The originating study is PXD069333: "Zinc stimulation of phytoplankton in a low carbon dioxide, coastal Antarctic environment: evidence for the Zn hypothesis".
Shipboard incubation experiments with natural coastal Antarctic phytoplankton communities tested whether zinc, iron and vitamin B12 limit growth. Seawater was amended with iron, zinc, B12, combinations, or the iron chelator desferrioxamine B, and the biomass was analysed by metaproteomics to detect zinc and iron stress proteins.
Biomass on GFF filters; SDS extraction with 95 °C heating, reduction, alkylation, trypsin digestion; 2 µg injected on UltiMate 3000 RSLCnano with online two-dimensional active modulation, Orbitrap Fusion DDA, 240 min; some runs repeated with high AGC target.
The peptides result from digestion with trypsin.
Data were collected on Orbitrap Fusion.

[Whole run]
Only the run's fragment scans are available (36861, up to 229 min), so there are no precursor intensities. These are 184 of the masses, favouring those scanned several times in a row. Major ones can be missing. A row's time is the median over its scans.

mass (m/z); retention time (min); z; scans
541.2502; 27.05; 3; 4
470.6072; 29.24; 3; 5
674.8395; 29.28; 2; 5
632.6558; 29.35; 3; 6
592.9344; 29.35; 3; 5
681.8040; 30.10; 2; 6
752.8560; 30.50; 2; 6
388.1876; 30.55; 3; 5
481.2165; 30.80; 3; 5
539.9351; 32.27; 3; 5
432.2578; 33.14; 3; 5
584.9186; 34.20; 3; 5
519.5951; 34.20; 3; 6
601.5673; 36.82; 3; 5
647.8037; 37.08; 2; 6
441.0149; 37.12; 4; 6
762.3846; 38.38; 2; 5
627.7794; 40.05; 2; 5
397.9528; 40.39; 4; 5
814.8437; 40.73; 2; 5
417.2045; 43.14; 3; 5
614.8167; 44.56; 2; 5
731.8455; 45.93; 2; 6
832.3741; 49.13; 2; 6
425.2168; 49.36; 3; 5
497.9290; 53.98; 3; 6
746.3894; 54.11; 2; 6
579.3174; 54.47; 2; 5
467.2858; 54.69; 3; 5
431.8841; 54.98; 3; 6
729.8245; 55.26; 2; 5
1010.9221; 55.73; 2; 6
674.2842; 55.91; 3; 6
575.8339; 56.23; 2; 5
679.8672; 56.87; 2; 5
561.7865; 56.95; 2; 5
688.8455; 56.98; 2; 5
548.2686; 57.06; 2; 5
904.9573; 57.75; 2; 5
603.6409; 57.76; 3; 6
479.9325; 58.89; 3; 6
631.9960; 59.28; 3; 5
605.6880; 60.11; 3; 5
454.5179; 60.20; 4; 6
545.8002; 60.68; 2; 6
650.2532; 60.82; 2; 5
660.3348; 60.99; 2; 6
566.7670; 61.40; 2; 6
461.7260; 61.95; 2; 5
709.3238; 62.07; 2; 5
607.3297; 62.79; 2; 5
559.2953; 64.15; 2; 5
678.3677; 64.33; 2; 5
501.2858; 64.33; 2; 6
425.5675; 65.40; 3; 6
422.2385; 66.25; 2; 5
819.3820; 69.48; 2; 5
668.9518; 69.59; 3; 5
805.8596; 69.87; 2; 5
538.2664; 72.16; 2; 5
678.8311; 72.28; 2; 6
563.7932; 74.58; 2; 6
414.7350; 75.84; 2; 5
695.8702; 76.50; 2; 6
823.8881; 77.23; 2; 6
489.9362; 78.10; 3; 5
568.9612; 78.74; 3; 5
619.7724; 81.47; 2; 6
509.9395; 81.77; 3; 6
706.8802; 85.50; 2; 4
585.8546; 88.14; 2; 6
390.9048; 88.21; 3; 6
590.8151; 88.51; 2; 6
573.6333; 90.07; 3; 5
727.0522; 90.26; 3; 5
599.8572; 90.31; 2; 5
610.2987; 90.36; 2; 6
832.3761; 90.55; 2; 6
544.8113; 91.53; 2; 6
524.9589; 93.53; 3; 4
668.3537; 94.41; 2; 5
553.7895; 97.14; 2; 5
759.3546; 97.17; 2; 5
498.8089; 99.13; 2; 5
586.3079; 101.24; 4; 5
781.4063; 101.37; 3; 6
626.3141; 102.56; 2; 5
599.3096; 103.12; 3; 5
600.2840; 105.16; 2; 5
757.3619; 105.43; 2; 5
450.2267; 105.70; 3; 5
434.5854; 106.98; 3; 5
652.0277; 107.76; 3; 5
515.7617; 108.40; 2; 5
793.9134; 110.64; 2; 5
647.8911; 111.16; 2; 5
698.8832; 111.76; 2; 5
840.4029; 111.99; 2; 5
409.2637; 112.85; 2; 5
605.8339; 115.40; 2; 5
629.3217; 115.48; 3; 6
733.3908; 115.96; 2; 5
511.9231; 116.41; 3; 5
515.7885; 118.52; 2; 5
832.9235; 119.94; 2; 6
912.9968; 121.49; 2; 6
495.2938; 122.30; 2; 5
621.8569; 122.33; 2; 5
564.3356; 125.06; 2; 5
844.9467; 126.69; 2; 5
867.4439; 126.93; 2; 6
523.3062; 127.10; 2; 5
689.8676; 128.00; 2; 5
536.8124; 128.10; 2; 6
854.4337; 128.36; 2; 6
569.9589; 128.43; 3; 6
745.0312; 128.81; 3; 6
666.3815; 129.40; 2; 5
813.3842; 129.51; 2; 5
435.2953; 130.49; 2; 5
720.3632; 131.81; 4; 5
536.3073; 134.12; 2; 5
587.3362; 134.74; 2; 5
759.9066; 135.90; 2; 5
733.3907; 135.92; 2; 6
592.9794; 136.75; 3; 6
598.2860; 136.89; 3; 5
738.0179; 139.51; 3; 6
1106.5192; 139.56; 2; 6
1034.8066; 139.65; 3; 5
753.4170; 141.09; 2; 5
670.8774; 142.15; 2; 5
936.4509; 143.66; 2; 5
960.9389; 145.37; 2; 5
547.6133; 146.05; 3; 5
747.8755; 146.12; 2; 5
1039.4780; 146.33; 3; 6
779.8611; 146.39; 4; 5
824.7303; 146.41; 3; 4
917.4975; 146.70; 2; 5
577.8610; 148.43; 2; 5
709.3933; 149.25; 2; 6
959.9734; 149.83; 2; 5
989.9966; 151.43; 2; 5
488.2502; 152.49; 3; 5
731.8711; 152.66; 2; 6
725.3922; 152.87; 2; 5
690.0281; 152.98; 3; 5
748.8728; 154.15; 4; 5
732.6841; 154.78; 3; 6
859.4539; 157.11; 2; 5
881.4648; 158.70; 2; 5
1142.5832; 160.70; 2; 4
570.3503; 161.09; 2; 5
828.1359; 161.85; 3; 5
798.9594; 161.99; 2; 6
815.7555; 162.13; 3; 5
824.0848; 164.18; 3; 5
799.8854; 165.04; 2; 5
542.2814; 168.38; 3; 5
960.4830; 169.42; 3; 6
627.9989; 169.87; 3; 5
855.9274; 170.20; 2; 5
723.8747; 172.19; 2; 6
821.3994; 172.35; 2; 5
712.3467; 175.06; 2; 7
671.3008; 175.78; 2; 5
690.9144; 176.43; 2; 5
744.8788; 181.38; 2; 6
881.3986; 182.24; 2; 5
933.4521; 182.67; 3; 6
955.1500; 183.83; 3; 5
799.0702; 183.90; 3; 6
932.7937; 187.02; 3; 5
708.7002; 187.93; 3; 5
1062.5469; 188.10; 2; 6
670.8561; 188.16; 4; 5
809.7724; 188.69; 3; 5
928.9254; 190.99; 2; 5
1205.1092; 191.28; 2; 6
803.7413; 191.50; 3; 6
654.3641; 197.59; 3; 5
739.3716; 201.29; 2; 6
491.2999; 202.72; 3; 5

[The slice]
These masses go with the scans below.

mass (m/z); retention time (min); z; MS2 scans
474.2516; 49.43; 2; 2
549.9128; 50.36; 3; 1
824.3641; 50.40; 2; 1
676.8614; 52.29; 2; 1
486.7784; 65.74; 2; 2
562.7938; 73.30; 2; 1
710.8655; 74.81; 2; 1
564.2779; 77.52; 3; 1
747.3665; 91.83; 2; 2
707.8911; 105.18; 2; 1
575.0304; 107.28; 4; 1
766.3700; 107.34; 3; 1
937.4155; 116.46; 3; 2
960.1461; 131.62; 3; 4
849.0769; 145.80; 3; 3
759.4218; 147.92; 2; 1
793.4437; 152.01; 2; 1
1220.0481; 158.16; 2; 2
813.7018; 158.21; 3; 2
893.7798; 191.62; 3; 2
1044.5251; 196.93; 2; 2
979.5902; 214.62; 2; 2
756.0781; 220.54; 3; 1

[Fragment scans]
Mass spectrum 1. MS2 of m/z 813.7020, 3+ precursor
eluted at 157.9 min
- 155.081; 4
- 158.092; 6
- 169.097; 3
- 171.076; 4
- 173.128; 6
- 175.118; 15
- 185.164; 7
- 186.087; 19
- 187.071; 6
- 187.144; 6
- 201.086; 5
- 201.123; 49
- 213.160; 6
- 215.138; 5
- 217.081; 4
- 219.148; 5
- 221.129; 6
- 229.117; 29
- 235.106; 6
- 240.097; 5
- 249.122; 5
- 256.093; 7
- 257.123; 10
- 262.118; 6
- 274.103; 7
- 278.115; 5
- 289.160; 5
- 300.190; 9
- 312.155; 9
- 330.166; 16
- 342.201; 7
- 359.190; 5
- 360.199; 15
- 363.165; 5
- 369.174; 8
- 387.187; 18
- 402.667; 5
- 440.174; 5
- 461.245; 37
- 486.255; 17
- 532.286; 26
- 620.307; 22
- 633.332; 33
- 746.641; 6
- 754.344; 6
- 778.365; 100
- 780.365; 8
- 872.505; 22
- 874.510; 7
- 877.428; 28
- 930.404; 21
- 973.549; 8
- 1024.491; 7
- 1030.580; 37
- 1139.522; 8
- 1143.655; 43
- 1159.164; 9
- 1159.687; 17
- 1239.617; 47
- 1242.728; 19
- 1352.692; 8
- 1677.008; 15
Potential peptides:
- DITFNYASTDTADFVETATSNR	0.90
What each peak is:
- 155.081; 4 = n/a
- 158.092; 6 = y1-NH3
- 169.097; 3 = n/a
- 171.076; 4 = n/a
- 173.128; 6 = n/a
- 175.118; 15 = y1
- 185.164; 7 = n/a
- 186.087; 19 = n/a
- 187.071; 6 = n/a
- 187.144; 6 = n/a
- 201.086; 5 = n/a
- 201.123; 49 = a2
- 213.160; 6 = n/a
- 215.138; 5 = n/a
- 217.081; 4 = n/a
- 219.148; 5 = n/a
- 221.129; 6 = n/a
- 229.117; 29 = b2
- 235.106; 6 = n/a
- 240.097; 5 = n/a
- 249.122; 5 = n/a
- 256.093; 7 = n/a
- 257.123; 10 = n/a
- 262.118; 6 = n/a
- 274.103; 7 = n/a
- 278.115; 5 = n/a
- 289.160; 5 = y2
- 300.190; 9 = n/a
- 312.155; 9 = b3-H2O
- 330.166; 16 = b3
- 342.201; 7 = n/a
- 359.190; 5 = n/a
- 360.199; 15 = n/a
- 363.165; 5 = int TFN
- 369.174; 8 = n/a
- 387.187; 18 = n/a
- 402.667; 5 = n/a
- 440.174; 5 = n/a
- 461.245; 37 = n/a
- 486.255; 17 = n/a
- 532.286; 26 = n/a
- 620.307; 22 = n/a
- 633.332; 33 = n/a
- 746.641; 6 = n/a
- 754.344; 6 = b6
- 778.365; 100 = y7
- 780.365; 8 = n/a
- 872.505; 22 = n/a
- 874.510; 7 = n/a
- 877.428; 28 = y8
- 930.404; 21 = n/a
- 973.549; 8 = n/a
- 1024.491; 7 = y9
- 1030.580; 37 = n/a
- 1139.522; 8 = y10
- 1143.655; 43 = n/a
- 1159.164; 9 = n/a
- 1159.687; 17 = n/a
- 1239.617; 47 = n/a
- 1242.728; 19 = n/a
- 1352.692; 8 = n/a
- 1677.008; 15 = n/a

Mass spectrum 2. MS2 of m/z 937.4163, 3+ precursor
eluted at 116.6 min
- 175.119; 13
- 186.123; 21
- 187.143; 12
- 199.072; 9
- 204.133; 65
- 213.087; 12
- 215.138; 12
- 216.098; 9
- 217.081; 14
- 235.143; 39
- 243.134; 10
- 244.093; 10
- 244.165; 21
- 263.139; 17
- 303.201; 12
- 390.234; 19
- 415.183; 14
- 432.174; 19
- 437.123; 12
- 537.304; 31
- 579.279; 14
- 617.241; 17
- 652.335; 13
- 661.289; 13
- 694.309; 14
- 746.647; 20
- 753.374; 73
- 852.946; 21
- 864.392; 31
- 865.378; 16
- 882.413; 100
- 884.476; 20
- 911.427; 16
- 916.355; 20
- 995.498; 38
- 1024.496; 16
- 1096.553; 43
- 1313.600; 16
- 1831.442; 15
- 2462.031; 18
Potential peptides:
- VYSQTDSTPTTDSDSETIETDFSVGK	0.90
What each peak is:
- 175.119; 13 = n/a
- 186.123; 21 = y2-H2O
- 187.143; 12 = int TI-CO
- 199.072; 9 = int TD-H2O
- 204.133; 65 = y2
- 213.087; 12 = n/a
- 215.138; 12 = int TI
- 216.098; 9 = int SQ
- 217.081; 14 = int TD
- 235.143; 39 = a2
- 243.134; 10 = int IE
- 244.093; 10 = n/a
- 244.165; 21 = n/a
- 263.139; 17 = b2
- 303.201; 12 = y3
- 390.234; 19 = y4
- 415.183; 14 = int PTTD
- 432.174; 19 = int SQTD
- 437.123; 12 = n/a
- 537.304; 31 = y5
- 579.279; 14 = b5
- 617.241; 17 = int PTTDSD
- 652.335; 13 = y6
- 661.289; 13 = n/a
- 694.309; 14 = b6
- 746.647; 20 = n/a
- 753.374; 73 = y7
- 852.946; 21 = n/a
- 864.392; 31 = n/a
- 865.378; 16 = y8-NH3
- 882.413; 100 = y8
- 884.476; 20 = n/a
- 911.427; 16 = n/a
- 916.355; 20 = n/a
- 995.498; 38 = y9
- 1024.496; 16 = n/a
- 1096.553; 43 = y10
- 1313.600; 16 = n/a
- 1831.442; 15 = n/a
- 2462.031; 18 = n/a

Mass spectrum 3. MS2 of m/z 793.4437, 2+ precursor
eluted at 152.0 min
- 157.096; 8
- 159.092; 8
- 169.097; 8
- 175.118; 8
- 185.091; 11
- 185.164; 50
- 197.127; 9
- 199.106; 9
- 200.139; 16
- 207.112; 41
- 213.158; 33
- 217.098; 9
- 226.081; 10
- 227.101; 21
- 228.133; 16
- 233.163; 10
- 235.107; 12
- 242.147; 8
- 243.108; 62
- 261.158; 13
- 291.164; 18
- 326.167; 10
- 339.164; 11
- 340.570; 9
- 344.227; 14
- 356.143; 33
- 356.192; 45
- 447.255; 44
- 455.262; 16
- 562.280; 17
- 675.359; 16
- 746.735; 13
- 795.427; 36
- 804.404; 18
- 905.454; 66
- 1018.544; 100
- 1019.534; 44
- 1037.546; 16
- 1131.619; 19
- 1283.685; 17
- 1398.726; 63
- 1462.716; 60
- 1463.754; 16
Potential peptides:
- IVNQILTEIDGVGSK	0.99
What each peak is:
- 157.096; 8 = n/a
- 159.092; 8 = n/a
- 169.097; 8 = n/a
- 175.118; 8 = n/a
- 185.091; 11 = n/a
- 185.164; 50 = a2
- 197.127; 9 = n/a
- 199.106; 9 = n/a
- 200.139; 16 = n/a
- 207.112; 41 = n/a
- 213.158; 33 = b2
- 217.098; 9 = n/a
- 226.081; 10 = n/a
- 227.101; 21 = n/a
- 228.133; 16 = n/a
- 233.163; 10 = n/a
- 235.107; 12 = n/a
- 242.147; 8 = n/a
- 243.108; 62 = n/a
- 261.158; 13 = n/a
- 291.164; 18 = y3
- 326.167; 10 = n/a
- 339.164; 11 = n/a
- 340.570; 9 = n/a
- 344.227; 14 = n/a
- 356.143; 33 = n/a
- 356.192; 45 = int NQI
- 447.255; 44 = y5
- 455.262; 16 = b4
- 562.280; 17 = y6
- 675.359; 16 = y7
- 746.735; 13 = n/a
- 795.427; 36 = n/a
- 804.404; 18 = y8
- 905.454; 66 = y9
- 1018.544; 100 = y10
- 1019.534; 44 = n/a
- 1037.546; 16 = n/a
- 1131.619; 19 = y11
- 1283.685; 17 = n/a
- 1398.726; 63 = n/a
- 1462.716; 60 = n/a
- 1463.754; 16 = n/a

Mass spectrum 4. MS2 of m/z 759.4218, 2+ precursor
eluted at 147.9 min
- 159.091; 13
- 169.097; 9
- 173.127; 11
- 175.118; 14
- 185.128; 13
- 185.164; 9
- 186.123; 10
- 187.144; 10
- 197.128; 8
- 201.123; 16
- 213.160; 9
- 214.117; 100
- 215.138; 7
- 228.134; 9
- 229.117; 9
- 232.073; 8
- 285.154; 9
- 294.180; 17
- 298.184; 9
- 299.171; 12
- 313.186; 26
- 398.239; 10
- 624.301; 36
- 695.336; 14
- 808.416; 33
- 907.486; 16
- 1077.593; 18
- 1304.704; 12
Potential peptides:
- VNVQGIVLAGSADFK	0.99
What each peak is:
- 159.091; 13 = n/a
- 169.097; 9 = n/a
- 173.127; 11 = n/a
- 175.118; 14 = n/a
- 185.128; 13 = int LA
- 185.164; 9 = int IV-CO
- 186.123; 10 = a2
- 187.144; 10 = n/a
- 197.128; 8 = n/a
- 201.123; 16 = n/a
- 213.160; 9 = int IV
- 214.117; 100 = b2
- 215.138; 7 = n/a
- 228.134; 9 = int VQ
- 229.117; 9 = n/a
- 232.073; 8 = n/a
- 285.154; 9 = int VQG
- 294.180; 17 = y2
- 298.184; 9 = n/a
- 299.171; 12 = int QGI
- 313.186; 26 = b3
- 398.239; 10 = int VQGI
- 624.301; 36 = y6
- 695.336; 14 = y7
- 808.416; 33 = y8
- 907.486; 16 = y9
- 1077.593; 18 = y11
- 1304.704; 12 = y13

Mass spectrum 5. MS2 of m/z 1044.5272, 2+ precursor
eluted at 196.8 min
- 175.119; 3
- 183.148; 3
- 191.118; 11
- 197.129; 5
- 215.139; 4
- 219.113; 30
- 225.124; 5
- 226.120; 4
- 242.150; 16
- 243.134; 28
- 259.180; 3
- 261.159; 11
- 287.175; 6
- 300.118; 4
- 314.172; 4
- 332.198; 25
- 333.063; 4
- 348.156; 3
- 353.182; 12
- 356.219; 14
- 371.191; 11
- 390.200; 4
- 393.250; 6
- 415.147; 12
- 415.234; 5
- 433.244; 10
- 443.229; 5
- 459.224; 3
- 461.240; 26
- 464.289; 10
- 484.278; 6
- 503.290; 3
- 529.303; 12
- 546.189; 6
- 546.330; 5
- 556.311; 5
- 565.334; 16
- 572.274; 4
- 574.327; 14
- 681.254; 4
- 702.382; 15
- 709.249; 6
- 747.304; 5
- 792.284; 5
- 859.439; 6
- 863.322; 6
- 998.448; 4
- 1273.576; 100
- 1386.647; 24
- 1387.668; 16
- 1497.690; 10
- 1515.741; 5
Potential peptides:
- AFLELQLPSDDMYTAFVK	0.99
What each peak is:
- 175.119; 3 = n/a
- 183.148; 3 = n/a
- 191.118; 11 = a2
- 197.129; 5 = n/a
- 215.139; 4 = int LE-CO
- 219.113; 30 = b2
- 225.124; 5 = int LE-H2O
- 226.120; 4 = n/a
- 242.150; 16 = int LQ
- 243.134; 28 = int LE
- 259.180; 3 = n/a
- 261.159; 11 = int FL
- 287.175; 6 = n/a
- 300.118; 4 = int PSD
- 314.172; 4 = n/a
- 332.198; 25 = b3
- 333.063; 4 = n/a
- 348.156; 3 = n/a
- 353.182; 12 = int ELQ-H2O
- 356.219; 14 = int LEL
- 371.191; 11 = int ELQ
- 390.200; 4 = int FLE
- 393.250; 6 = y3
- 415.147; 12 = int PSDD
- 415.234; 5 = n/a
- 433.244; 10 = a4
- 443.229; 5 = b4-H2O
- 459.224; 3 = n/a
- 461.240; 26 = b4
- 464.289; 10 = y4
- 484.278; 6 = int LELQ
- 503.290; 3 = int FLEL
- 529.303; 12 = n/a
- 546.189; 6 = int PSDDM
- 546.330; 5 = a5
- 556.311; 5 = b5-H2O
- 565.334; 16 = y5
- 572.274; 4 = n/a
- 574.327; 14 = b5
- 681.254; 4 = n/a
- 702.382; 15 = b6
- 709.249; 6 = int PSDDMY
- 747.304; 5 = n/a
- 792.284; 5 = n/a
- 859.439; 6 = y7
- 863.322; 6 = n/a
- 998.448; 4 = n/a
- 1273.576; 100 = y11
- 1386.647; 24 = y12
- 1387.668; 16 = n/a
- 1497.690; 10 = y13-NH3
- 1515.741; 5 = n/a

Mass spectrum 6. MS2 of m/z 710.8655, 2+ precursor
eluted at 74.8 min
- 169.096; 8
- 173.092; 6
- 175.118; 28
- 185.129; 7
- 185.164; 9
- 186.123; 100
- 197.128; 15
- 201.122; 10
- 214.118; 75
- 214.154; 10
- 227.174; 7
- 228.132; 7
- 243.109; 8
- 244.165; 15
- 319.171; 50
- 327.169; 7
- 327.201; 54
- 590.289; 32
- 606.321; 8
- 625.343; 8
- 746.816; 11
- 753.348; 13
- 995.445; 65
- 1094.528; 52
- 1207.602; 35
Potential peptides:
- NVLVNQYGVDGSR	0.99
What each peak is:
- 169.096; 8 = n/a
- 173.092; 6 = n/a
- 175.118; 28 = y1
- 185.129; 7 = n/a
- 185.164; 9 = n/a
- 186.123; 100 = a2
- 197.128; 15 = n/a
- 201.122; 10 = n/a
- 214.118; 75 = b2
- 214.154; 10 = n/a
- 227.174; 7 = n/a
- 228.132; 7 = n/a
- 243.109; 8 = int NQ
- 244.165; 15 = n/a
- 319.171; 50 = y3
- 327.169; 7 = n/a
- 327.201; 54 = b3
- 590.289; 32 = y6
- 606.321; 8 = n/a
- 625.343; 8 = n/a
- 746.816; 11 = n/a
- 753.348; 13 = y7
- 995.445; 65 = y9
- 1094.528; 52 = y10
- 1207.602; 35 = y11

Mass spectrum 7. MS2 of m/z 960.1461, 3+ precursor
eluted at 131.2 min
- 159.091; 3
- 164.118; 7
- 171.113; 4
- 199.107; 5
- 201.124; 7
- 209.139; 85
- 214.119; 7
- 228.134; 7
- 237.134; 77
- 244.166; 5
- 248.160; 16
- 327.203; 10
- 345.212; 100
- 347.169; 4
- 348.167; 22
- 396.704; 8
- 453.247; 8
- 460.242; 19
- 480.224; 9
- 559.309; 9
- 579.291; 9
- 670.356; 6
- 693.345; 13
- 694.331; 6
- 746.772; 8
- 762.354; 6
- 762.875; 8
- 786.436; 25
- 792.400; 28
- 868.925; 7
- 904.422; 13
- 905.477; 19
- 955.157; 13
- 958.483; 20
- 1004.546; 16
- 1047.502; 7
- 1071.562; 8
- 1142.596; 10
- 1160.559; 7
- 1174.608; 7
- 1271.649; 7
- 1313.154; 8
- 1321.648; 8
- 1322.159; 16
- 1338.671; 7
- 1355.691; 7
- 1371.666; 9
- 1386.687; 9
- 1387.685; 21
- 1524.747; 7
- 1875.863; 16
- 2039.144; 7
Potential peptides:
- HVENVNVLVSTYHDEALGDVQVDPTK	0.99
What each peak is:
- 159.091; 3 = n/a
- 164.118; 7 = n/a
- 171.113; 4 = int LG
- 199.107; 5 = int PT
- 201.124; 7 = n/a
- 209.139; 85 = a2
- 214.119; 7 = int NV
- 228.134; 7 = int VQ
- 237.134; 77 = b2
- 244.166; 5 = n/a
- 248.160; 16 = y2
- 327.203; 10 = y3-H2O
- 345.212; 100 = y3
- 347.169; 4 = b6^2
- 348.167; 22 = b3-H2O
- 396.704; 8 = b7^2
- 453.247; 8 = b8^2
- 460.242; 19 = y4
- 480.224; 9 = b4
- 559.309; 9 = y5
- 579.291; 9 = b5
- 670.356; 6 = n/a
- 693.345; 13 = b6
- 694.331; 6 = n/a
- 746.772; 8 = n/a
- 762.354; 6 = n/a
- 762.875; 8 = n/a
- 786.436; 25 = y7
- 792.400; 28 = b7
- 868.925; 7 = b15^2
- 904.422; 13 = b16^2
- 905.477; 19 = b8
- 955.157; 13 = n/a
- 958.483; 20 = y9
- 1004.546; 16 = b9
- 1047.502; 7 = n/a
- 1071.562; 8 = y10
- 1142.596; 10 = y11
- 1160.559; 7 = b21^2
- 1174.608; 7 = b11-H2O
- 1271.649; 7 = y12
- 1313.154; 8 = y24-NH3^2
- 1321.648; 8 = y24^2
- 1322.159; 16 = y24^2 iso1
- 1338.671; 7 = b12-NH3
- 1355.691; 7 = b12
- 1371.666; 9 = n/a
- 1386.687; 9 = y13
- 1387.685; 21 = n/a
- 1524.747; 7 = n/a
- 1875.863; 16 = n/a
- 2039.144; 7 = n/a

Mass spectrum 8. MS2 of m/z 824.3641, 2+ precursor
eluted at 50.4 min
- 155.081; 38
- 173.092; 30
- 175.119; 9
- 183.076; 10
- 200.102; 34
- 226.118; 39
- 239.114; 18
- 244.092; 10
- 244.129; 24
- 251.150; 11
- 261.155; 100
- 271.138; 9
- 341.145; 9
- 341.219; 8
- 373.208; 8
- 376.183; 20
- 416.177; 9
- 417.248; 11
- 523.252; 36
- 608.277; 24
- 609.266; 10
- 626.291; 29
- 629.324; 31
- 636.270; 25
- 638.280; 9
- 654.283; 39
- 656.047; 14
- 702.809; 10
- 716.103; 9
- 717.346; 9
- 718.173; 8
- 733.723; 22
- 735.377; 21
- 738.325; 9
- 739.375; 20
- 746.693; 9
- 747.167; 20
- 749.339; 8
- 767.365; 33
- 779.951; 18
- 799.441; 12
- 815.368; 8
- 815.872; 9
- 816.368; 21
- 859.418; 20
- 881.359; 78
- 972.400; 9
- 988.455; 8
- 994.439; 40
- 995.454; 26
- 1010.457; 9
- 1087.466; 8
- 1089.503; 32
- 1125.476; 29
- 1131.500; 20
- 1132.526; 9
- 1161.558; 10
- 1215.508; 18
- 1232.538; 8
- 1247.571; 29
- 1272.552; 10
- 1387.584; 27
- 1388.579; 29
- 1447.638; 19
Potential peptides:
- ATAGDTHLGGEDFSNR	0.90
What each peak is:
- 155.081; 38 = b2-H2O
- 173.092; 30 = b2
- 175.119; 9 = y1
- 183.076; 10 = n/a
- 200.102; 34 = n/a
- 226.118; 39 = b3-H2O
- 239.114; 18 = n/a
- 244.092; 10 = int AGD
- 244.129; 24 = b3
- 251.150; 11 = n/a
- 261.155; 100 = n/a
- 271.138; 9 = n/a
- 341.145; 9 = n/a
- 341.219; 8 = n/a
- 373.208; 8 = n/a
- 376.183; 20 = n/a
- 416.177; 9 = b5
- 417.248; 11 = n/a
- 523.252; 36 = n/a
- 608.277; 24 = y11-NH3^2
- 609.266; 10 = n/a
- 626.291; 29 = a7
- 629.324; 31 = n/a
- 636.270; 25 = b7-H2O
- 638.280; 9 = y5
- 654.283; 39 = b7
- 656.047; 14 = n/a
- 702.809; 10 = y13^2
- 716.103; 9 = n/a
- 717.346; 9 = n/a
- 718.173; 8 = n/a
- 733.723; 22 = n/a
- 735.377; 21 = n/a
- 738.325; 9 = y14^2
- 739.375; 20 = a8
- 746.693; 9 = n/a
- 747.167; 20 = n/a
- 749.339; 8 = n/a
- 767.365; 33 = b8
- 779.951; 18 = n/a
- 799.441; 12 = n/a
- 815.368; 8 = precursor-H2O^2
- 815.872; 9 = precursor-H2O^2 iso1
- 816.368; 21 = n/a
- 859.418; 20 = n/a
- 881.359; 78 = n/a
- 972.400; 9 = n/a
- 988.455; 8 = n/a
- 994.439; 40 = n/a
- 995.454; 26 = n/a
- 1010.457; 9 = b11
- 1087.466; 8 = n/a
- 1089.503; 32 = n/a
- 1125.476; 29 = b12
- 1131.500; 20 = n/a
- 1132.526; 9 = n/a
- 1161.558; 10 = n/a
- 1215.508; 18 = n/a
- 1232.538; 8 = n/a
- 1247.571; 29 = n/a
- 1272.552; 10 = b13
- 1387.584; 27 = y13-NH3
- 1388.579; 29 = y13-NH3 iso1
- 1447.638; 19 = n/a
Likely also present: AQAESATETEPDELR, 2+, precursor 823.88. Ions: b2 200.102, b3 271.138, y5 629.324, y7 859.418, y8 988.455, y9 1089.503, y11 1247.571

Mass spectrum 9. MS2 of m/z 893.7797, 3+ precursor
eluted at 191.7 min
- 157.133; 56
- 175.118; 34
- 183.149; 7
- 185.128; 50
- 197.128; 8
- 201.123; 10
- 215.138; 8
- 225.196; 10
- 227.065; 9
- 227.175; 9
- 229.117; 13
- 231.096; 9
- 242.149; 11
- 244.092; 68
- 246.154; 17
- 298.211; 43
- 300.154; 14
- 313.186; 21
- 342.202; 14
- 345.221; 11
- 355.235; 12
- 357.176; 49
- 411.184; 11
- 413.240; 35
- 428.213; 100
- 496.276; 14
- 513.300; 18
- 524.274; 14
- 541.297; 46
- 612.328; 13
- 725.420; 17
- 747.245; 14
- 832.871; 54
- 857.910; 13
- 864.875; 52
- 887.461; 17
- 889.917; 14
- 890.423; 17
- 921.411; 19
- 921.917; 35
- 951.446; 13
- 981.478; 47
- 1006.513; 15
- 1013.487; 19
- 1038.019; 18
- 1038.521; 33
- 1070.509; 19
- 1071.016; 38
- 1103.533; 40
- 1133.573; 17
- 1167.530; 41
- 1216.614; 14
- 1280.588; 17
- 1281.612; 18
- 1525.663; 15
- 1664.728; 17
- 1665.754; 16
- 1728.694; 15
Potential peptides:
- ALQDIIAILGM[+15.9949]DELSEDDKM[+15.9949]TVAR	0.99
What each peak is:
- 157.133; 56 = a2
- 175.118; 34 = y1
- 183.149; 7 = n/a
- 185.128; 50 = b2
- 197.128; 8 = n/a
- 201.123; 10 = n/a
- 215.138; 8 = n/a
- 225.196; 10 = n/a
- 227.065; 9 = n/a
- 227.175; 9 = n/a
- 229.117; 13 = n/a
- 231.096; 9 = n/a
- 242.149; 11 = n/a
- 244.092; 68 = n/a
- 246.154; 17 = y2
- 298.211; 43 = int IIA
- 300.154; 14 = n/a
- 313.186; 21 = b3
- 342.202; 14 = int DII
- 345.221; 11 = y3
- 355.235; 12 = int AILG
- 357.176; 49 = int LQD
- 411.184; 11 = b4-NH3
- 413.240; 35 = int DIIA
- 428.213; 100 = b4
- 496.276; 14 = n/a
- 513.300; 18 = a5
- 524.274; 14 = b5-NH3
- 541.297; 46 = b5
- 612.328; 13 = n/a
- 725.420; 17 = b7
- 747.245; 14 = n/a
- 832.871; 54 = y15-CH4SO^2
- 857.910; 13 = n/a
- 864.875; 52 = y15^2
- 887.461; 17 = y8-CH4SO
- 889.917; 14 = n/a
- 890.423; 17 = n/a
- 921.411; 19 = y16^2
- 921.917; 35 = y16^2 iso1
- 951.446; 13 = y8
- 981.478; 47 = y18-CH4SO^2
- 1006.513; 15 = n/a
- 1013.487; 19 = y18^2
- 1038.019; 18 = n/a
- 1038.521; 33 = n/a
- 1070.509; 19 = n/a
- 1071.016; 38 = n/a
- 1103.533; 40 = y10-CH4SO
- 1133.573; 17 = n/a
- 1167.530; 41 = y10
- 1216.614; 14 = y11-CH4SO
- 1280.588; 17 = n/a
- 1281.612; 18 = n/a
- 1525.663; 15 = n/a
- 1664.728; 17 = y15-CH4SO
- 1665.754; 16 = n/a
- 1728.694; 15 = n/a

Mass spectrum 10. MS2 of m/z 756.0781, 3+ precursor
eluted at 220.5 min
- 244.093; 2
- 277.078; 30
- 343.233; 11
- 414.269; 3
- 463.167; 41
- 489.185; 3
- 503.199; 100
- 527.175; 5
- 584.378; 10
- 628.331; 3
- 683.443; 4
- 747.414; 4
Potential peptides:
- TDIQGIIDQLEEDLVGLAPVK	0.90
What each peak is:
- 244.093; 2 = n/a
- 277.078; 30 = n/a
- 343.233; 11 = y3
- 414.269; 3 = y4
- 463.167; 41 = n/a
- 489.185; 3 = n/a
- 503.199; 100 = n/a
- 527.175; 5 = n/a
- 584.378; 10 = y6
- 628.331; 3 = b6
- 683.443; 4 = y7
- 747.414; 4 = n/a

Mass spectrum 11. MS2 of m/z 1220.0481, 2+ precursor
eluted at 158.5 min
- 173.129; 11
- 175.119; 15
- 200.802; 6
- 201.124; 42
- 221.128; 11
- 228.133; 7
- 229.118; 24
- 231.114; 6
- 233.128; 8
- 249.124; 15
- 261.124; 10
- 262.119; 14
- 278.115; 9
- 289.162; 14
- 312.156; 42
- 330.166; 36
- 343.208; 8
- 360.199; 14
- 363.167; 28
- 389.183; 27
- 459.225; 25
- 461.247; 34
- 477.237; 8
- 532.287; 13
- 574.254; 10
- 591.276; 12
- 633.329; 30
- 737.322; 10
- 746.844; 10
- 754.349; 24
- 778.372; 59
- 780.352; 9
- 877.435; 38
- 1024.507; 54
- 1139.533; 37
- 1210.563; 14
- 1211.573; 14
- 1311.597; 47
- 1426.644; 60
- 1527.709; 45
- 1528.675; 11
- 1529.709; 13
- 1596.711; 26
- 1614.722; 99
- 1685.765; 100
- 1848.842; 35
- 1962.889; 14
The same neutral mass as scan 1, at another charge. Recurring here: that scan's b3, b6, y1, y2, y7, y8, y9 and y10.
Potential peptides:
- DITFNYASTDTADFVETATSNR	0.99
What each peak is:
- 173.129; 11 = n/a
- 175.119; 15 = y1
- 200.802; 6 = n/a
- 201.124; 42 = a2
- 221.128; 11 = int TF-CO
- 228.133; 7 = n/a
- 229.118; 24 = b2
- 231.114; 6 = int TF-H2O
- 233.128; 8 = n/a
- 249.124; 15 = int TF
- 261.124; 10 = n/a
- 262.119; 14 = int FN
- 278.115; 9 = int NY
- 289.162; 14 = y2
- 312.156; 42 = b3-H2O
- 330.166; 36 = b3
- 343.208; 8 = n/a
- 360.199; 14 = n/a
- 363.167; 28 = int TFN
- 389.183; 27 = n/a
- 459.225; 25 = b4-H2O
- 461.247; 34 = n/a
- 477.237; 8 = b4
- 532.287; 13 = n/a
- 574.254; 10 = b5-NH3
- 591.276; 12 = b5
- 633.329; 30 = n/a
- 737.322; 10 = b6-NH3
- 746.844; 10 = n/a
- 754.349; 24 = b6
- 778.372; 59 = y7
- 780.352; 9 = n/a
- 877.435; 38 = y8
- 1024.507; 54 = y9
- 1139.533; 37 = y10
- 1210.563; 14 = y11
- 1211.573; 14 = y11 iso1
- 1311.597; 47 = y12
- 1426.644; 60 = y13
- 1527.709; 45 = y14
- 1528.675; 11 = n/a
- 1529.709; 13 = n/a
- 1596.711; 26 = y15-H2O
- 1614.722; 99 = y15
- 1685.765; 100 = y16
- 1848.842; 35 = y17
- 1962.889; 14 = b18

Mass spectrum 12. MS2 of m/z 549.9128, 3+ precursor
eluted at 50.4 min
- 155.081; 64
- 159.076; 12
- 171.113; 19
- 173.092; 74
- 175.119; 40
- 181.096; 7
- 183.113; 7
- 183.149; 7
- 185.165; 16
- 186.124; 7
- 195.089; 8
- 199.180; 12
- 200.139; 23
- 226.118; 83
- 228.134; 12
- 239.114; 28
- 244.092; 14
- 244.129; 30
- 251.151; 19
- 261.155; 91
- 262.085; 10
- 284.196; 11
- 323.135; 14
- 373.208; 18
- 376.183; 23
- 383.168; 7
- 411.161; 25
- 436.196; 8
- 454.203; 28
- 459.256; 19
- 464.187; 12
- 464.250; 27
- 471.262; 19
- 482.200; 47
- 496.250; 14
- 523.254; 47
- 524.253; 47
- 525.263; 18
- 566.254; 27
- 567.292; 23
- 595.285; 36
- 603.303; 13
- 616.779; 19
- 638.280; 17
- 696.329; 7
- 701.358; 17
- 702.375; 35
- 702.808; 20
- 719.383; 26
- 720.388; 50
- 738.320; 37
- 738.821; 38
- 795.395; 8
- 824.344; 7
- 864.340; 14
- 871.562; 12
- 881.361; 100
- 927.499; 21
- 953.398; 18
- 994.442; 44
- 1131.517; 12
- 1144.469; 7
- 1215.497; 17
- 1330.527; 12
Same neutral mass as scan 8, in a different charge state and at about the same time. Shared peaks include scan 8's b2, b3, y1, y5, y13^2 and y14^2.
Potential peptides:
- ATAGDTHLGGEDFSNR	0.90
What each peak is:
- 155.081; 64 = b2-H2O
- 159.076; 12 = n/a
- 171.113; 19 = n/a
- 173.092; 74 = b2
- 175.119; 40 = y1
- 181.096; 7 = n/a
- 183.113; 7 = n/a
- 183.149; 7 = n/a
- 185.165; 16 = n/a
- 186.124; 7 = n/a
- 195.089; 8 = n/a
- 199.180; 12 = n/a
- 200.139; 23 = n/a
- 226.118; 83 = b3-H2O
- 228.134; 12 = int LGG
- 239.114; 28 = n/a
- 244.092; 14 = int AGD
- 244.129; 30 = b3
- 251.151; 19 = n/a
- 261.155; 91 = n/a
- 262.085; 10 = n/a
- 284.196; 11 = n/a
- 323.135; 14 = n/a
- 373.208; 18 = n/a
- 376.183; 23 = y3
- 383.168; 7 = n/a
- 411.161; 25 = int GDTH
- 436.196; 8 = n/a
- 454.203; 28 = n/a
- 459.256; 19 = n/a
- 464.187; 12 = n/a
- 464.250; 27 = n/a
- 471.262; 19 = n/a
- 482.200; 47 = n/a
- 496.250; 14 = n/a
- 523.254; 47 = y4
- 524.253; 47 = n/a
- 525.263; 18 = n/a
- 566.254; 27 = y10^2
- 567.292; 23 = n/a
- 595.285; 36 = n/a
- 603.303; 13 = n/a
- 616.779; 19 = y11^2
- 638.280; 17 = y5
- 696.329; 7 = n/a
- 701.358; 17 = n/a
- 702.375; 35 = n/a
- 702.808; 20 = y13^2
- 719.383; 26 = n/a
- 720.388; 50 = n/a
- 738.320; 37 = y14^2
- 738.821; 38 = y14^2 iso1
- 795.395; 8 = n/a
- 824.344; 7 = y7
- 864.340; 14 = y8-NH3
- 871.562; 12 = n/a
- 881.361; 100 = y8
- 927.499; 21 = n/a
- 953.398; 18 = n/a
- 994.442; 44 = y9
- 1131.517; 12 = y10
- 1144.469; 7 = n/a
- 1215.497; 17 = n/a
- 1330.527; 12 = y12-NH3

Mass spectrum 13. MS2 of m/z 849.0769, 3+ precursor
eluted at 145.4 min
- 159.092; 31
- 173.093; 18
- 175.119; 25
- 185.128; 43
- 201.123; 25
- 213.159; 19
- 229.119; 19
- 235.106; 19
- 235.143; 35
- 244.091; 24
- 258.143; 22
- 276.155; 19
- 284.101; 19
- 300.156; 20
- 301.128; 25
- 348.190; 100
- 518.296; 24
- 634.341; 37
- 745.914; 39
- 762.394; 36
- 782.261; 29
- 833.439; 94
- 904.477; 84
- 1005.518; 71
Potential peptides:
- LAYVALDFDQEM[+15.9949]QTAAQSSALEK	0.90
What each peak is:
- 159.092; 31 = n/a
- 173.093; 18 = int TA
- 175.119; 25 = n/a
- 185.128; 43 = b2
- 201.123; 25 = int LD-CO
- 213.159; 19 = n/a
- 229.119; 19 = int LD
- 235.106; 19 = int AY
- 235.143; 35 = n/a
- 244.091; 24 = int DQ
- 258.143; 22 = y2-H2O
- 276.155; 19 = y2
- 284.101; 19 = n/a
- 300.156; 20 = int ALD
- 301.128; 25 = n/a
- 348.190; 100 = b3
- 518.296; 24 = b5
- 634.341; 37 = y6
- 745.914; 39 = n/a
- 762.394; 36 = y7
- 782.261; 29 = n/a
- 833.439; 94 = y8
- 904.477; 84 = y9
- 1005.518; 71 = y10

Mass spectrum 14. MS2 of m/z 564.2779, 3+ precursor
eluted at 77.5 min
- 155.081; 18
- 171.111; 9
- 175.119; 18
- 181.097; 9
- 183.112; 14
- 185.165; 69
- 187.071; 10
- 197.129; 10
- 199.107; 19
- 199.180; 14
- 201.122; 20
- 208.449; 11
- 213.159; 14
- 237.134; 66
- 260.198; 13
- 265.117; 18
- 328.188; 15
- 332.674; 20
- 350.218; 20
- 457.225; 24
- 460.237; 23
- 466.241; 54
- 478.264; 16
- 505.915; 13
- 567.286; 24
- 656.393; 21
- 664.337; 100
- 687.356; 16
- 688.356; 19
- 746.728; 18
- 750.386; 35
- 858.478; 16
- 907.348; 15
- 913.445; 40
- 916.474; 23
Potential peptides:
- VHLVDEGYNPTYGAR	0.99
What each peak is:
- 155.081; 18 = n/a
- 171.111; 9 = int PT-CO
- 175.119; 18 = y1
- 181.097; 9 = int PT-H2O
- 183.112; 14 = n/a
- 185.165; 69 = int LV-CO
- 187.071; 10 = int EG
- 197.129; 10 = n/a
- 199.107; 19 = int PT
- 199.180; 14 = n/a
- 201.122; 20 = n/a
- 208.449; 11 = n/a
- 213.159; 14 = int LV
- 237.134; 66 = b2
- 260.198; 13 = n/a
- 265.117; 18 = int TY
- 328.188; 15 = int LVD
- 332.674; 20 = y6^2
- 350.218; 20 = b3
- 457.225; 24 = b8^2
- 460.237; 23 = n/a
- 466.241; 54 = y4
- 478.264; 16 = n/a
- 505.915; 13 = n/a
- 567.286; 24 = y5
- 656.393; 21 = n/a
- 664.337; 100 = y6
- 687.356; 16 = n/a
- 688.356; 19 = n/a
- 746.728; 18 = n/a
- 750.386; 35 = b7
- 858.478; 16 = n/a
- 907.348; 15 = n/a
- 913.445; 40 = b8
- 916.474; 23 = n/a

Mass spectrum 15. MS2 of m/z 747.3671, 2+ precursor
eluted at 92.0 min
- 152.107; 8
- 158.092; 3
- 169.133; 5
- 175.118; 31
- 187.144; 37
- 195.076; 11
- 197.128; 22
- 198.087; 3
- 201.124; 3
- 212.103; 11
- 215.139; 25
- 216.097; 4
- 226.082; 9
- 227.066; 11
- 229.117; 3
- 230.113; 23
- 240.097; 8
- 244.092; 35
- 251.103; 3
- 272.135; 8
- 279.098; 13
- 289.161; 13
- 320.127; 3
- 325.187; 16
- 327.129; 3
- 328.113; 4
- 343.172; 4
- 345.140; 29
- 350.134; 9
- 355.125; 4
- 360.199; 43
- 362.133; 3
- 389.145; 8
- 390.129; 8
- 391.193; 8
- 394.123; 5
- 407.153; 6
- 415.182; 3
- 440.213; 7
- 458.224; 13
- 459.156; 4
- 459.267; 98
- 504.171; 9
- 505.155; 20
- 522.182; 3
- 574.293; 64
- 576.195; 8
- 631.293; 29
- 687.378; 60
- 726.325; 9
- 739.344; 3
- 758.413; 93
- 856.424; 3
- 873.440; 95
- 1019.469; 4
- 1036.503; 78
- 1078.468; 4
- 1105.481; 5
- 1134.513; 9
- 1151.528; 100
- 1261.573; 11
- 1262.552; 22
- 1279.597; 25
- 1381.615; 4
Potential peptides:
- LTQDYDALDVANR	0.99
What each peak is:
- 152.107; 8 = n/a
- 158.092; 3 = y1-NH3
- 169.133; 5 = n/a
- 175.118; 31 = y1
- 187.144; 37 = a2
- 195.076; 11 = n/a
- 197.128; 22 = b2-H2O
- 198.087; 3 = n/a
- 201.124; 3 = int LD-CO
- 212.103; 11 = int TQ-H2O
- 215.139; 25 = b2
- 216.097; 4 = int QD-CO
- 226.082; 9 = n/a
- 227.066; 11 = n/a
- 229.117; 3 = int LD
- 230.113; 23 = int TQ
- 240.097; 8 = n/a
- 244.092; 35 = int QD
- 251.103; 3 = int DY-CO
- 272.135; 8 = y2-NH3
- 279.098; 13 = int DY
- 289.161; 13 = y2
- 320.127; 3 = n/a
- 325.187; 16 = b3-H2O
- 327.129; 3 = int TQD-H2O
- 328.113; 4 = n/a
- 343.172; 4 = y3-NH3
- 345.140; 29 = int TQD
- 350.134; 9 = int YDA
- 355.125; 4 = n/a
- 360.199; 43 = y3
- 362.133; 3 = n/a
- 389.145; 8 = n/a
- 390.129; 8 = n/a
- 391.193; 8 = n/a
- 394.123; 5 = int DYD
- 407.153; 6 = int QDY
- 415.182; 3 = int DALD
- 440.213; 7 = b4-H2O
- 458.224; 13 = b4
- 459.156; 4 = n/a
- 459.267; 98 = y4
- 504.171; 9 = n/a
- 505.155; 20 = n/a
- 522.182; 3 = int QDYD
- 574.293; 64 = y5
- 576.195; 8 = n/a
- 631.293; 29 = y11-H2O^2
- 687.378; 60 = y6
- 726.325; 9 = n/a
- 739.344; 3 = n/a
- 758.413; 93 = y7
- 856.424; 3 = n/a
- 873.440; 95 = y8
- 1019.469; 4 = y9-NH3
- 1036.503; 78 = y9
- 1078.468; 4 = n/a
- 1105.481; 5 = n/a
- 1134.513; 9 = n/a
- 1151.528; 100 = y10
- 1261.573; 11 = y11-H2O
- 1262.552; 22 = y11-NH3
- 1279.597; 25 = y11
- 1381.615; 4 = n/a

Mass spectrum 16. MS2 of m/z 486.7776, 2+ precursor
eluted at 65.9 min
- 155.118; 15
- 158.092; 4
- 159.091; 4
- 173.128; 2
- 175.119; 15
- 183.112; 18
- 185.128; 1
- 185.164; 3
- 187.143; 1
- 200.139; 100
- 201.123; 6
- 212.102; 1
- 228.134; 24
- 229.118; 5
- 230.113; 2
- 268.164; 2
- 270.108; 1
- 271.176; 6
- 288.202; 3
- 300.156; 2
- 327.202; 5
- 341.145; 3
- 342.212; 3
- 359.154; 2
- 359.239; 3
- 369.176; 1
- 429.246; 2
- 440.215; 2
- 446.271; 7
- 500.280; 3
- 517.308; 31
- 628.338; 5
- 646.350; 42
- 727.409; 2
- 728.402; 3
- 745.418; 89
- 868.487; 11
Potential peptides:
- NIVEASALR	0.99
What each peak is:
- 155.118; 15 = n/a
- 158.092; 4 = y1-NH3
- 159.091; 4 = n/a
- 173.128; 2 = n/a
- 175.119; 15 = y1
- 183.112; 18 = n/a
- 185.128; 1 = int AL
- 185.164; 3 = n/a
- 187.143; 1 = n/a
- 200.139; 100 = a2
- 201.123; 6 = int VE-CO
- 212.102; 1 = int ASA-H2O
- 228.134; 24 = b2
- 229.118; 5 = int VE
- 230.113; 2 = int ASA
- 268.164; 2 = n/a
- 270.108; 1 = n/a
- 271.176; 6 = y2-NH3
- 288.202; 3 = y2
- 300.156; 2 = int VEA
- 327.202; 5 = b3
- 341.145; 3 = n/a
- 342.212; 3 = y3-NH3
- 359.154; 2 = int EASA
- 359.239; 3 = y3
- 369.176; 1 = n/a
- 429.246; 2 = y4-NH3
- 440.215; 2 = n/a
- 446.271; 7 = y4
- 500.280; 3 = y5-NH3
- 517.308; 31 = y5
- 628.338; 5 = y6-H2O
- 646.350; 42 = y6
- 727.409; 2 = y7-H2O
- 728.402; 3 = n/a
- 745.418; 89 = y7
- 868.487; 11 = n/a

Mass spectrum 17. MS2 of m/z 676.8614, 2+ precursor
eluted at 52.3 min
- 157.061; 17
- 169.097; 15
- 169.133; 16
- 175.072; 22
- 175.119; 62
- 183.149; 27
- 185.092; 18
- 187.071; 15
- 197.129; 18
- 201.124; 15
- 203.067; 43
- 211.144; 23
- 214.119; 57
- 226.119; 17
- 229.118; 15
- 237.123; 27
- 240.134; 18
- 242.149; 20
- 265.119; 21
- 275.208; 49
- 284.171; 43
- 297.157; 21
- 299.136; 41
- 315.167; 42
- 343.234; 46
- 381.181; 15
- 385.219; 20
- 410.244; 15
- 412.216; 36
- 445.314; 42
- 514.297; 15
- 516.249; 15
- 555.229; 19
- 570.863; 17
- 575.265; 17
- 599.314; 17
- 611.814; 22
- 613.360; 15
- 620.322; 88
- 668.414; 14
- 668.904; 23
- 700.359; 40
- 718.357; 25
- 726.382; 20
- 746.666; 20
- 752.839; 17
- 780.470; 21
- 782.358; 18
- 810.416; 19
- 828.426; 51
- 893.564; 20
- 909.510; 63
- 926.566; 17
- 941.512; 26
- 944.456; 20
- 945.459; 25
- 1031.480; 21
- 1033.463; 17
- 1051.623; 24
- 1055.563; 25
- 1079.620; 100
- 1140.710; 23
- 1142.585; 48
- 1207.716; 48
Potential peptides:
- LPSNLQTDVTHK	0.99
What each peak is:
- 157.061; 17 = n/a
- 169.097; 15 = n/a
- 169.133; 16 = n/a
- 175.072; 22 = n/a
- 175.119; 62 = n/a
- 183.149; 27 = a2
- 185.092; 18 = n/a
- 187.071; 15 = n/a
- 197.129; 18 = n/a
- 201.124; 15 = n/a
- 203.067; 43 = n/a
- 211.144; 23 = b2
- 214.119; 57 = n/a
- 226.119; 17 = n/a
- 229.118; 15 = n/a
- 237.123; 27 = n/a
- 240.134; 18 = n/a
- 242.149; 20 = n/a
- 265.119; 21 = n/a
- 275.208; 49 = n/a
- 284.171; 43 = y2
- 297.157; 21 = int SNL-H2O
- 299.136; 41 = int PSN
- 315.167; 42 = int SNL
- 343.234; 46 = n/a
- 381.181; 15 = n/a
- 385.219; 20 = y3
- 410.244; 15 = n/a
- 412.216; 36 = b4
- 445.314; 42 = n/a
- 514.297; 15 = n/a
- 516.249; 15 = n/a
- 555.229; 19 = n/a
- 570.863; 17 = n/a
- 575.265; 17 = n/a
- 599.314; 17 = y5
- 611.814; 22 = y11-NH3^2
- 613.360; 15 = n/a
- 620.322; 88 = y11^2
- 668.414; 14 = n/a
- 668.904; 23 = n/a
- 700.359; 40 = y6
- 718.357; 25 = n/a
- 726.382; 20 = n/a
- 746.666; 20 = n/a
- 752.839; 17 = n/a
- 780.470; 21 = n/a
- 782.358; 18 = n/a
- 810.416; 19 = y7-H2O
- 828.426; 51 = y7
- 893.564; 20 = n/a
- 909.510; 63 = n/a
- 926.566; 17 = n/a
- 941.512; 26 = y8
- 944.456; 20 = n/a
- 945.459; 25 = n/a
- 1031.480; 21 = n/a
- 1033.463; 17 = n/a
- 1051.623; 24 = n/a
- 1055.563; 25 = y9
- 1079.620; 100 = n/a
- 1140.710; 23 = n/a
- 1142.585; 48 = y10
- 1207.716; 48 = n/a

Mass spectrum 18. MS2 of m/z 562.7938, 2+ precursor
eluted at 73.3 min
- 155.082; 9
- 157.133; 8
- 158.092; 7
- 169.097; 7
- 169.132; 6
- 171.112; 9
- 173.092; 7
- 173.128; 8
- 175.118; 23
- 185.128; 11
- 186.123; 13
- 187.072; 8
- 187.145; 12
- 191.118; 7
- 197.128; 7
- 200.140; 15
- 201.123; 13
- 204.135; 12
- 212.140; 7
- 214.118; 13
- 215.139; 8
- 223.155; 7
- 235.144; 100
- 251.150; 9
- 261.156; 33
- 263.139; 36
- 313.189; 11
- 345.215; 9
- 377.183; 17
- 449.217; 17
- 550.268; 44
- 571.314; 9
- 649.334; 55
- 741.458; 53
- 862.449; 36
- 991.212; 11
Potential peptides:
- YVNVVTGMGGK	0.99
What each peak is:
- 155.082; 9 = n/a
- 157.133; 8 = n/a
- 158.092; 7 = n/a
- 169.097; 7 = n/a
- 169.132; 6 = n/a
- 171.112; 9 = n/a
- 173.092; 7 = n/a
- 173.128; 8 = int VT-CO
- 175.118; 23 = n/a
- 185.128; 11 = n/a
- 186.123; 13 = y2-H2O
- 187.072; 8 = n/a
- 187.145; 12 = n/a
- 191.118; 7 = n/a
- 197.128; 7 = n/a
- 200.140; 15 = n/a
- 201.123; 13 = int VT
- 204.135; 12 = y2
- 212.140; 7 = n/a
- 214.118; 13 = int VN
- 215.139; 8 = n/a
- 223.155; 7 = n/a
- 235.144; 100 = a2
- 251.150; 9 = n/a
- 261.156; 33 = y3
- 263.139; 36 = b2
- 313.189; 11 = int VNV
- 345.215; 9 = n/a
- 377.183; 17 = b3
- 449.217; 17 = y5
- 550.268; 44 = y6
- 571.314; 9 = n/a
- 649.334; 55 = y7
- 741.458; 53 = n/a
- 862.449; 36 = y9
- 991.212; 11 = n/a

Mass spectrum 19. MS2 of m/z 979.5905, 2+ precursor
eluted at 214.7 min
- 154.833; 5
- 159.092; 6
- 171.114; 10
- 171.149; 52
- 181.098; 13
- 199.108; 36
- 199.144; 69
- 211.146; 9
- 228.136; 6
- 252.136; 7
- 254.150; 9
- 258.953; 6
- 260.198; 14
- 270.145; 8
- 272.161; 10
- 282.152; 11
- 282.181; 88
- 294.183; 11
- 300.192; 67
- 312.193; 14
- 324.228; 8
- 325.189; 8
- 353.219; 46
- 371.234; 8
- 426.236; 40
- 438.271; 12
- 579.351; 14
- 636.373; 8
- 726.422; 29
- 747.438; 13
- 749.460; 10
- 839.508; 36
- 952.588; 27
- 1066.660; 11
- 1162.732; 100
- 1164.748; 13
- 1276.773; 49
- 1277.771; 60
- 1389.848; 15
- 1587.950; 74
Potential peptides:
- VVTAPTLNPLIIFGYVLK	0.99
What each peak is:
- 154.833; 5 = n/a
- 159.092; 6 = n/a
- 171.114; 10 = int PT-CO
- 171.149; 52 = a2
- 181.098; 13 = int PT-H2O
- 199.108; 36 = int PT
- 199.144; 69 = b2
- 211.146; 9 = int PL
- 228.136; 6 = int LN
- 252.136; 7 = int TAP-H2O
- 254.150; 9 = int VTA-H2O
- 258.953; 6 = n/a
- 260.198; 14 = y2
- 270.145; 8 = int TAP
- 272.161; 10 = int VTA
- 282.152; 11 = n/a
- 282.181; 88 = b3-H2O
- 294.183; 11 = int PTL-H2O
- 300.192; 67 = b3
- 312.193; 14 = int PTL
- 324.228; 8 = int PLI
- 325.189; 8 = int LNP
- 353.219; 46 = b4-H2O
- 371.234; 8 = b4
- 426.236; 40 = int PTLN
- 438.271; 12 = int LNPL
- 579.351; 14 = y5
- 636.373; 8 = int PTLNPL
- 726.422; 29 = y6
- 747.438; 13 = n/a
- 749.460; 10 = n/a
- 839.508; 36 = y7
- 952.588; 27 = y8
- 1066.660; 11 = n/a
- 1162.732; 100 = y10
- 1164.748; 13 = n/a
- 1276.773; 49 = y11
- 1277.771; 60 = y11 iso1
- 1389.848; 15 = y12
- 1587.950; 74 = y14

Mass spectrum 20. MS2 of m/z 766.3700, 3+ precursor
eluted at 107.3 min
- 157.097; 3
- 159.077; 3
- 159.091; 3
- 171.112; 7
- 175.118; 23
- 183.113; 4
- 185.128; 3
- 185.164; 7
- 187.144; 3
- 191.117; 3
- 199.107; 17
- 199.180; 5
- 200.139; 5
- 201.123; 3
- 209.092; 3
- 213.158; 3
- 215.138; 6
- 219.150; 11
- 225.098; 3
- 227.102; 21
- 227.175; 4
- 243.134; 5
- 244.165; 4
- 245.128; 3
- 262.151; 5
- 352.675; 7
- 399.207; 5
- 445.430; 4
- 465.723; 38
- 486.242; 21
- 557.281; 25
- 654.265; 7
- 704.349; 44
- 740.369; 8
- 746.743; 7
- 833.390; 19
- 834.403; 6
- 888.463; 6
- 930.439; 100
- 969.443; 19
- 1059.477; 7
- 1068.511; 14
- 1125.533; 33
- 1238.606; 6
Potential peptides:
- FVENHLNDVGLEPEFASHSR	0.99
What each peak is:
- 157.097; 3 = int VG
- 159.077; 3 = int AS
- 159.091; 3 = n/a
- 171.112; 7 = int GL
- 175.118; 23 = y1
- 183.113; 4 = n/a
- 185.128; 3 = n/a
- 185.164; 7 = n/a
- 187.144; 3 = n/a
- 191.117; 3 = n/a
- 199.107; 17 = int EP-CO
- 199.180; 5 = n/a
- 200.139; 5 = n/a
- 201.123; 3 = n/a
- 209.092; 3 = int EP-H2O
- 213.158; 3 = n/a
- 215.138; 6 = int LE-CO
- 219.150; 11 = a2
- 225.098; 3 = int SH
- 227.102; 21 = int EP
- 227.175; 4 = n/a
- 243.134; 5 = int LE
- 244.165; 4 = n/a
- 245.128; 3 = y2-NH3
- 262.151; 5 = y2
- 352.675; 7 = y6^2
- 399.207; 5 = y3
- 445.430; 4 = n/a
- 465.723; 38 = y8^2
- 486.242; 21 = y4
- 557.281; 25 = y5
- 654.265; 7 = n/a
- 704.349; 44 = y6
- 740.369; 8 = b6
- 746.743; 7 = n/a
- 833.390; 19 = y7
- 834.403; 6 = n/a
- 888.463; 6 = n/a
- 930.439; 100 = y8
- 969.443; 19 = b8
- 1059.477; 7 = y9
- 1068.511; 14 = b9
- 1125.533; 33 = b10
- 1238.606; 6 = b11

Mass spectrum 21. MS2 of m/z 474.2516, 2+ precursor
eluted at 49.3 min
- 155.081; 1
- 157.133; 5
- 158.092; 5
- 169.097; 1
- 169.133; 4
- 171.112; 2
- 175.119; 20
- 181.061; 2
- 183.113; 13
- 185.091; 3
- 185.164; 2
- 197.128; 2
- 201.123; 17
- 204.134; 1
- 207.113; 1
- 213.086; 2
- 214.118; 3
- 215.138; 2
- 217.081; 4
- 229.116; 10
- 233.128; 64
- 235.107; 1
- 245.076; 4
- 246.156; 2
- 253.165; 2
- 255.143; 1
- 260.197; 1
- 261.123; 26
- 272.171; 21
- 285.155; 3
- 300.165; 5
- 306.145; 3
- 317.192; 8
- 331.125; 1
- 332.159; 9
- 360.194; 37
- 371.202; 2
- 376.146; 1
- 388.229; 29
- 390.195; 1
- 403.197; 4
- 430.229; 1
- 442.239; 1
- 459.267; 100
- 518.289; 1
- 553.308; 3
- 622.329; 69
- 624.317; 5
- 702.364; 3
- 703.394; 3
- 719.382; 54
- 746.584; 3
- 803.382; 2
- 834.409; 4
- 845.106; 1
Potential peptides:
- LDPYAAAAR	0.99
What each peak is:
- 155.081; 1 = n/a
- 157.133; 5 = n/a
- 158.092; 5 = y1-NH3
- 169.097; 1 = n/a
- 169.133; 4 = n/a
- 171.112; 2 = n/a
- 175.119; 20 = y1
- 181.061; 2 = n/a
- 183.113; 13 = n/a
- 185.091; 3 = int DP-CO
- 185.164; 2 = n/a
- 197.128; 2 = n/a
- 201.123; 17 = a2
- 204.134; 1 = n/a
- 207.113; 1 = int YA-CO
- 213.086; 2 = int DP
- 214.118; 3 = int AAA
- 215.138; 2 = n/a
- 217.081; 4 = n/a
- 229.116; 10 = b2
- 233.128; 64 = int PY-CO
- 235.107; 1 = int YA
- 245.076; 4 = n/a
- 246.156; 2 = y2
- 253.165; 2 = n/a
- 255.143; 1 = n/a
- 260.197; 1 = n/a
- 261.123; 26 = int PY
- 272.171; 21 = n/a
- 285.155; 3 = int AAAA
- 300.165; 5 = y3-NH3
- 306.145; 3 = int YAA
- 317.192; 8 = y3
- 331.125; 1 = n/a
- 332.159; 9 = int PYA
- 360.194; 37 = y7^2
- 371.202; 2 = y4-NH3
- 376.146; 1 = int DPY
- 388.229; 29 = y4
- 390.195; 1 = n/a
- 403.197; 4 = int PYAA
- 430.229; 1 = n/a
- 442.239; 1 = y5-NH3
- 459.267; 100 = y5
- 518.289; 1 = n/a
- 553.308; 3 = n/a
- 622.329; 69 = y6
- 624.317; 5 = n/a
- 702.364; 3 = n/a
- 703.394; 3 = n/a
- 719.382; 54 = y7
- 746.584; 3 = n/a
- 803.382; 2 = n/a
- 834.409; 4 = y8
- 845.106; 1 = n/a

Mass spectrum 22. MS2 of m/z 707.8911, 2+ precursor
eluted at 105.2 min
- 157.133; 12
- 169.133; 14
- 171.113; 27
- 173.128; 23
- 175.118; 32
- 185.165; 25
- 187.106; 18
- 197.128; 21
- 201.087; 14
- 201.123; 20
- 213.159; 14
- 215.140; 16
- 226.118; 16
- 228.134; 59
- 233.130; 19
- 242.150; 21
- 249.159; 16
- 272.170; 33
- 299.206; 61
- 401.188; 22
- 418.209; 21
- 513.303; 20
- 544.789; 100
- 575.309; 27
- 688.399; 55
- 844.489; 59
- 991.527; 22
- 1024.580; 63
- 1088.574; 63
Potential peptides:
- LGGVPM[+15.9949]GVIAVETR	0.99
What each peak is:
- 157.133; 12 = n/a
- 169.133; 14 = int VP-CO
- 171.113; 27 = b2
- 173.128; 23 = n/a
- 175.118; 32 = y1
- 185.165; 25 = int VI-CO
- 187.106; 18 = n/a
- 197.128; 21 = int VP
- 201.087; 14 = n/a
- 201.123; 20 = n/a
- 213.159; 14 = int VI
- 215.140; 16 = n/a
- 226.118; 16 = n/a
- 228.134; 59 = b3
- 233.130; 19 = n/a
- 242.150; 21 = n/a
- 249.159; 16 = n/a
- 272.170; 33 = n/a
- 299.206; 61 = n/a
- 401.188; 22 = n/a
- 418.209; 21 = n/a
- 513.303; 20 = n/a
- 544.789; 100 = y10^2
- 575.309; 27 = y5
- 688.399; 55 = y6
- 844.489; 59 = y8
- 991.527; 22 = y9
- 1024.580; 63 = y10-CH4SO
- 1088.574; 63 = y10

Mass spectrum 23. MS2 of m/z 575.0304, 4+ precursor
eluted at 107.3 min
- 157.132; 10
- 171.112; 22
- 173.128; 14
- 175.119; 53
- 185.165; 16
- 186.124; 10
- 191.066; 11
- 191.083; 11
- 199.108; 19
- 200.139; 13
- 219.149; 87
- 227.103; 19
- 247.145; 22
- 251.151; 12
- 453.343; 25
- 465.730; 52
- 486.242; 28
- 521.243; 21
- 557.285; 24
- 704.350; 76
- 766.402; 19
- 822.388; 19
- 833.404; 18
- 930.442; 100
The same neutral mass as scan 20, in a different charge state and at about the same time. Shared peaks include that scan's y1, y4, y5, y6, y7, y8 and y8^2.
Potential peptides:
- FVENHLNDVGLEPEFASHSR	0.90
What each peak is:
- 157.132; 10 = n/a
- 171.112; 22 = int GL
- 173.128; 14 = n/a
- 175.119; 53 = y1
- 185.165; 16 = n/a
- 186.124; 10 = n/a
- 191.066; 11 = n/a
- 191.083; 11 = n/a
- 199.108; 19 = int EP-CO
- 200.139; 13 = n/a
- 219.149; 87 = a2
- 227.103; 19 = int EP
- 247.145; 22 = b2
- 251.151; 12 = int HL
- 453.343; 25 = n/a
- 465.730; 52 = y8^2
- 486.242; 28 = y4
- 521.243; 21 = y9-H2O^2
- 557.285; 24 = y5
- 704.350; 76 = y6
- 766.402; 19 = n/a
- 822.388; 19 = n/a
- 833.404; 18 = y7
- 930.442; 100 = y8

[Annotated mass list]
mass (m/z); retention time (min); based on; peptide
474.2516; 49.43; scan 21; LDPYAAAAR
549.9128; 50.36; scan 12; ATAGDTHLGGEDFSNR
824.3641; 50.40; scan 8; ATAGDTHLGGEDFSNR
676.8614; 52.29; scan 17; LPSNLQTDVTHK
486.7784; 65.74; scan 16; NIVEASALR
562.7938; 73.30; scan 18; YVNVVTGMGGK
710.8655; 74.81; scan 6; NVLVNQYGVDGSR
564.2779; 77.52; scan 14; VHLVDEGYNPTYGAR
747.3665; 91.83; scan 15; LTQDYDALDVANR
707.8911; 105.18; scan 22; LGGVPM[+15.9949]GVIAVETR
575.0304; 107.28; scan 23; FVENHLNDVGLEPEFASHSR
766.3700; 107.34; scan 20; FVENHLNDVGLEPEFASHSR
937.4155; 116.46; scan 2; VYSQTDSTPTTDSDSETIETDFSVGK
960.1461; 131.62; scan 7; HVENVNVLVSTYHDEALGDVQVDPTK
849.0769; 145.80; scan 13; LAYVALDFDQEM[+15.9949]QTAAQSSALEK
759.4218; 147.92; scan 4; VNVQGIVLAGSADFK
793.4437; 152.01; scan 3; IVNQILTEIDGVGSK
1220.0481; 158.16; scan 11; DITFNYASTDTADFVETATSNR
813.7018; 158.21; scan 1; DITFNYASTDTADFVETATSNR
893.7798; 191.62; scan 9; ALQDIIAILGM[+15.9949]DELSEDDKM[+15.9949]TVAR
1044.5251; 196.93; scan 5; AFLELQLPSDDMYTAFVK
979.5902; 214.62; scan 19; VVTAPTLNPLIIFGYVLK
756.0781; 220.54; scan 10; TDIQGIIDQLEEDLVGLAPVK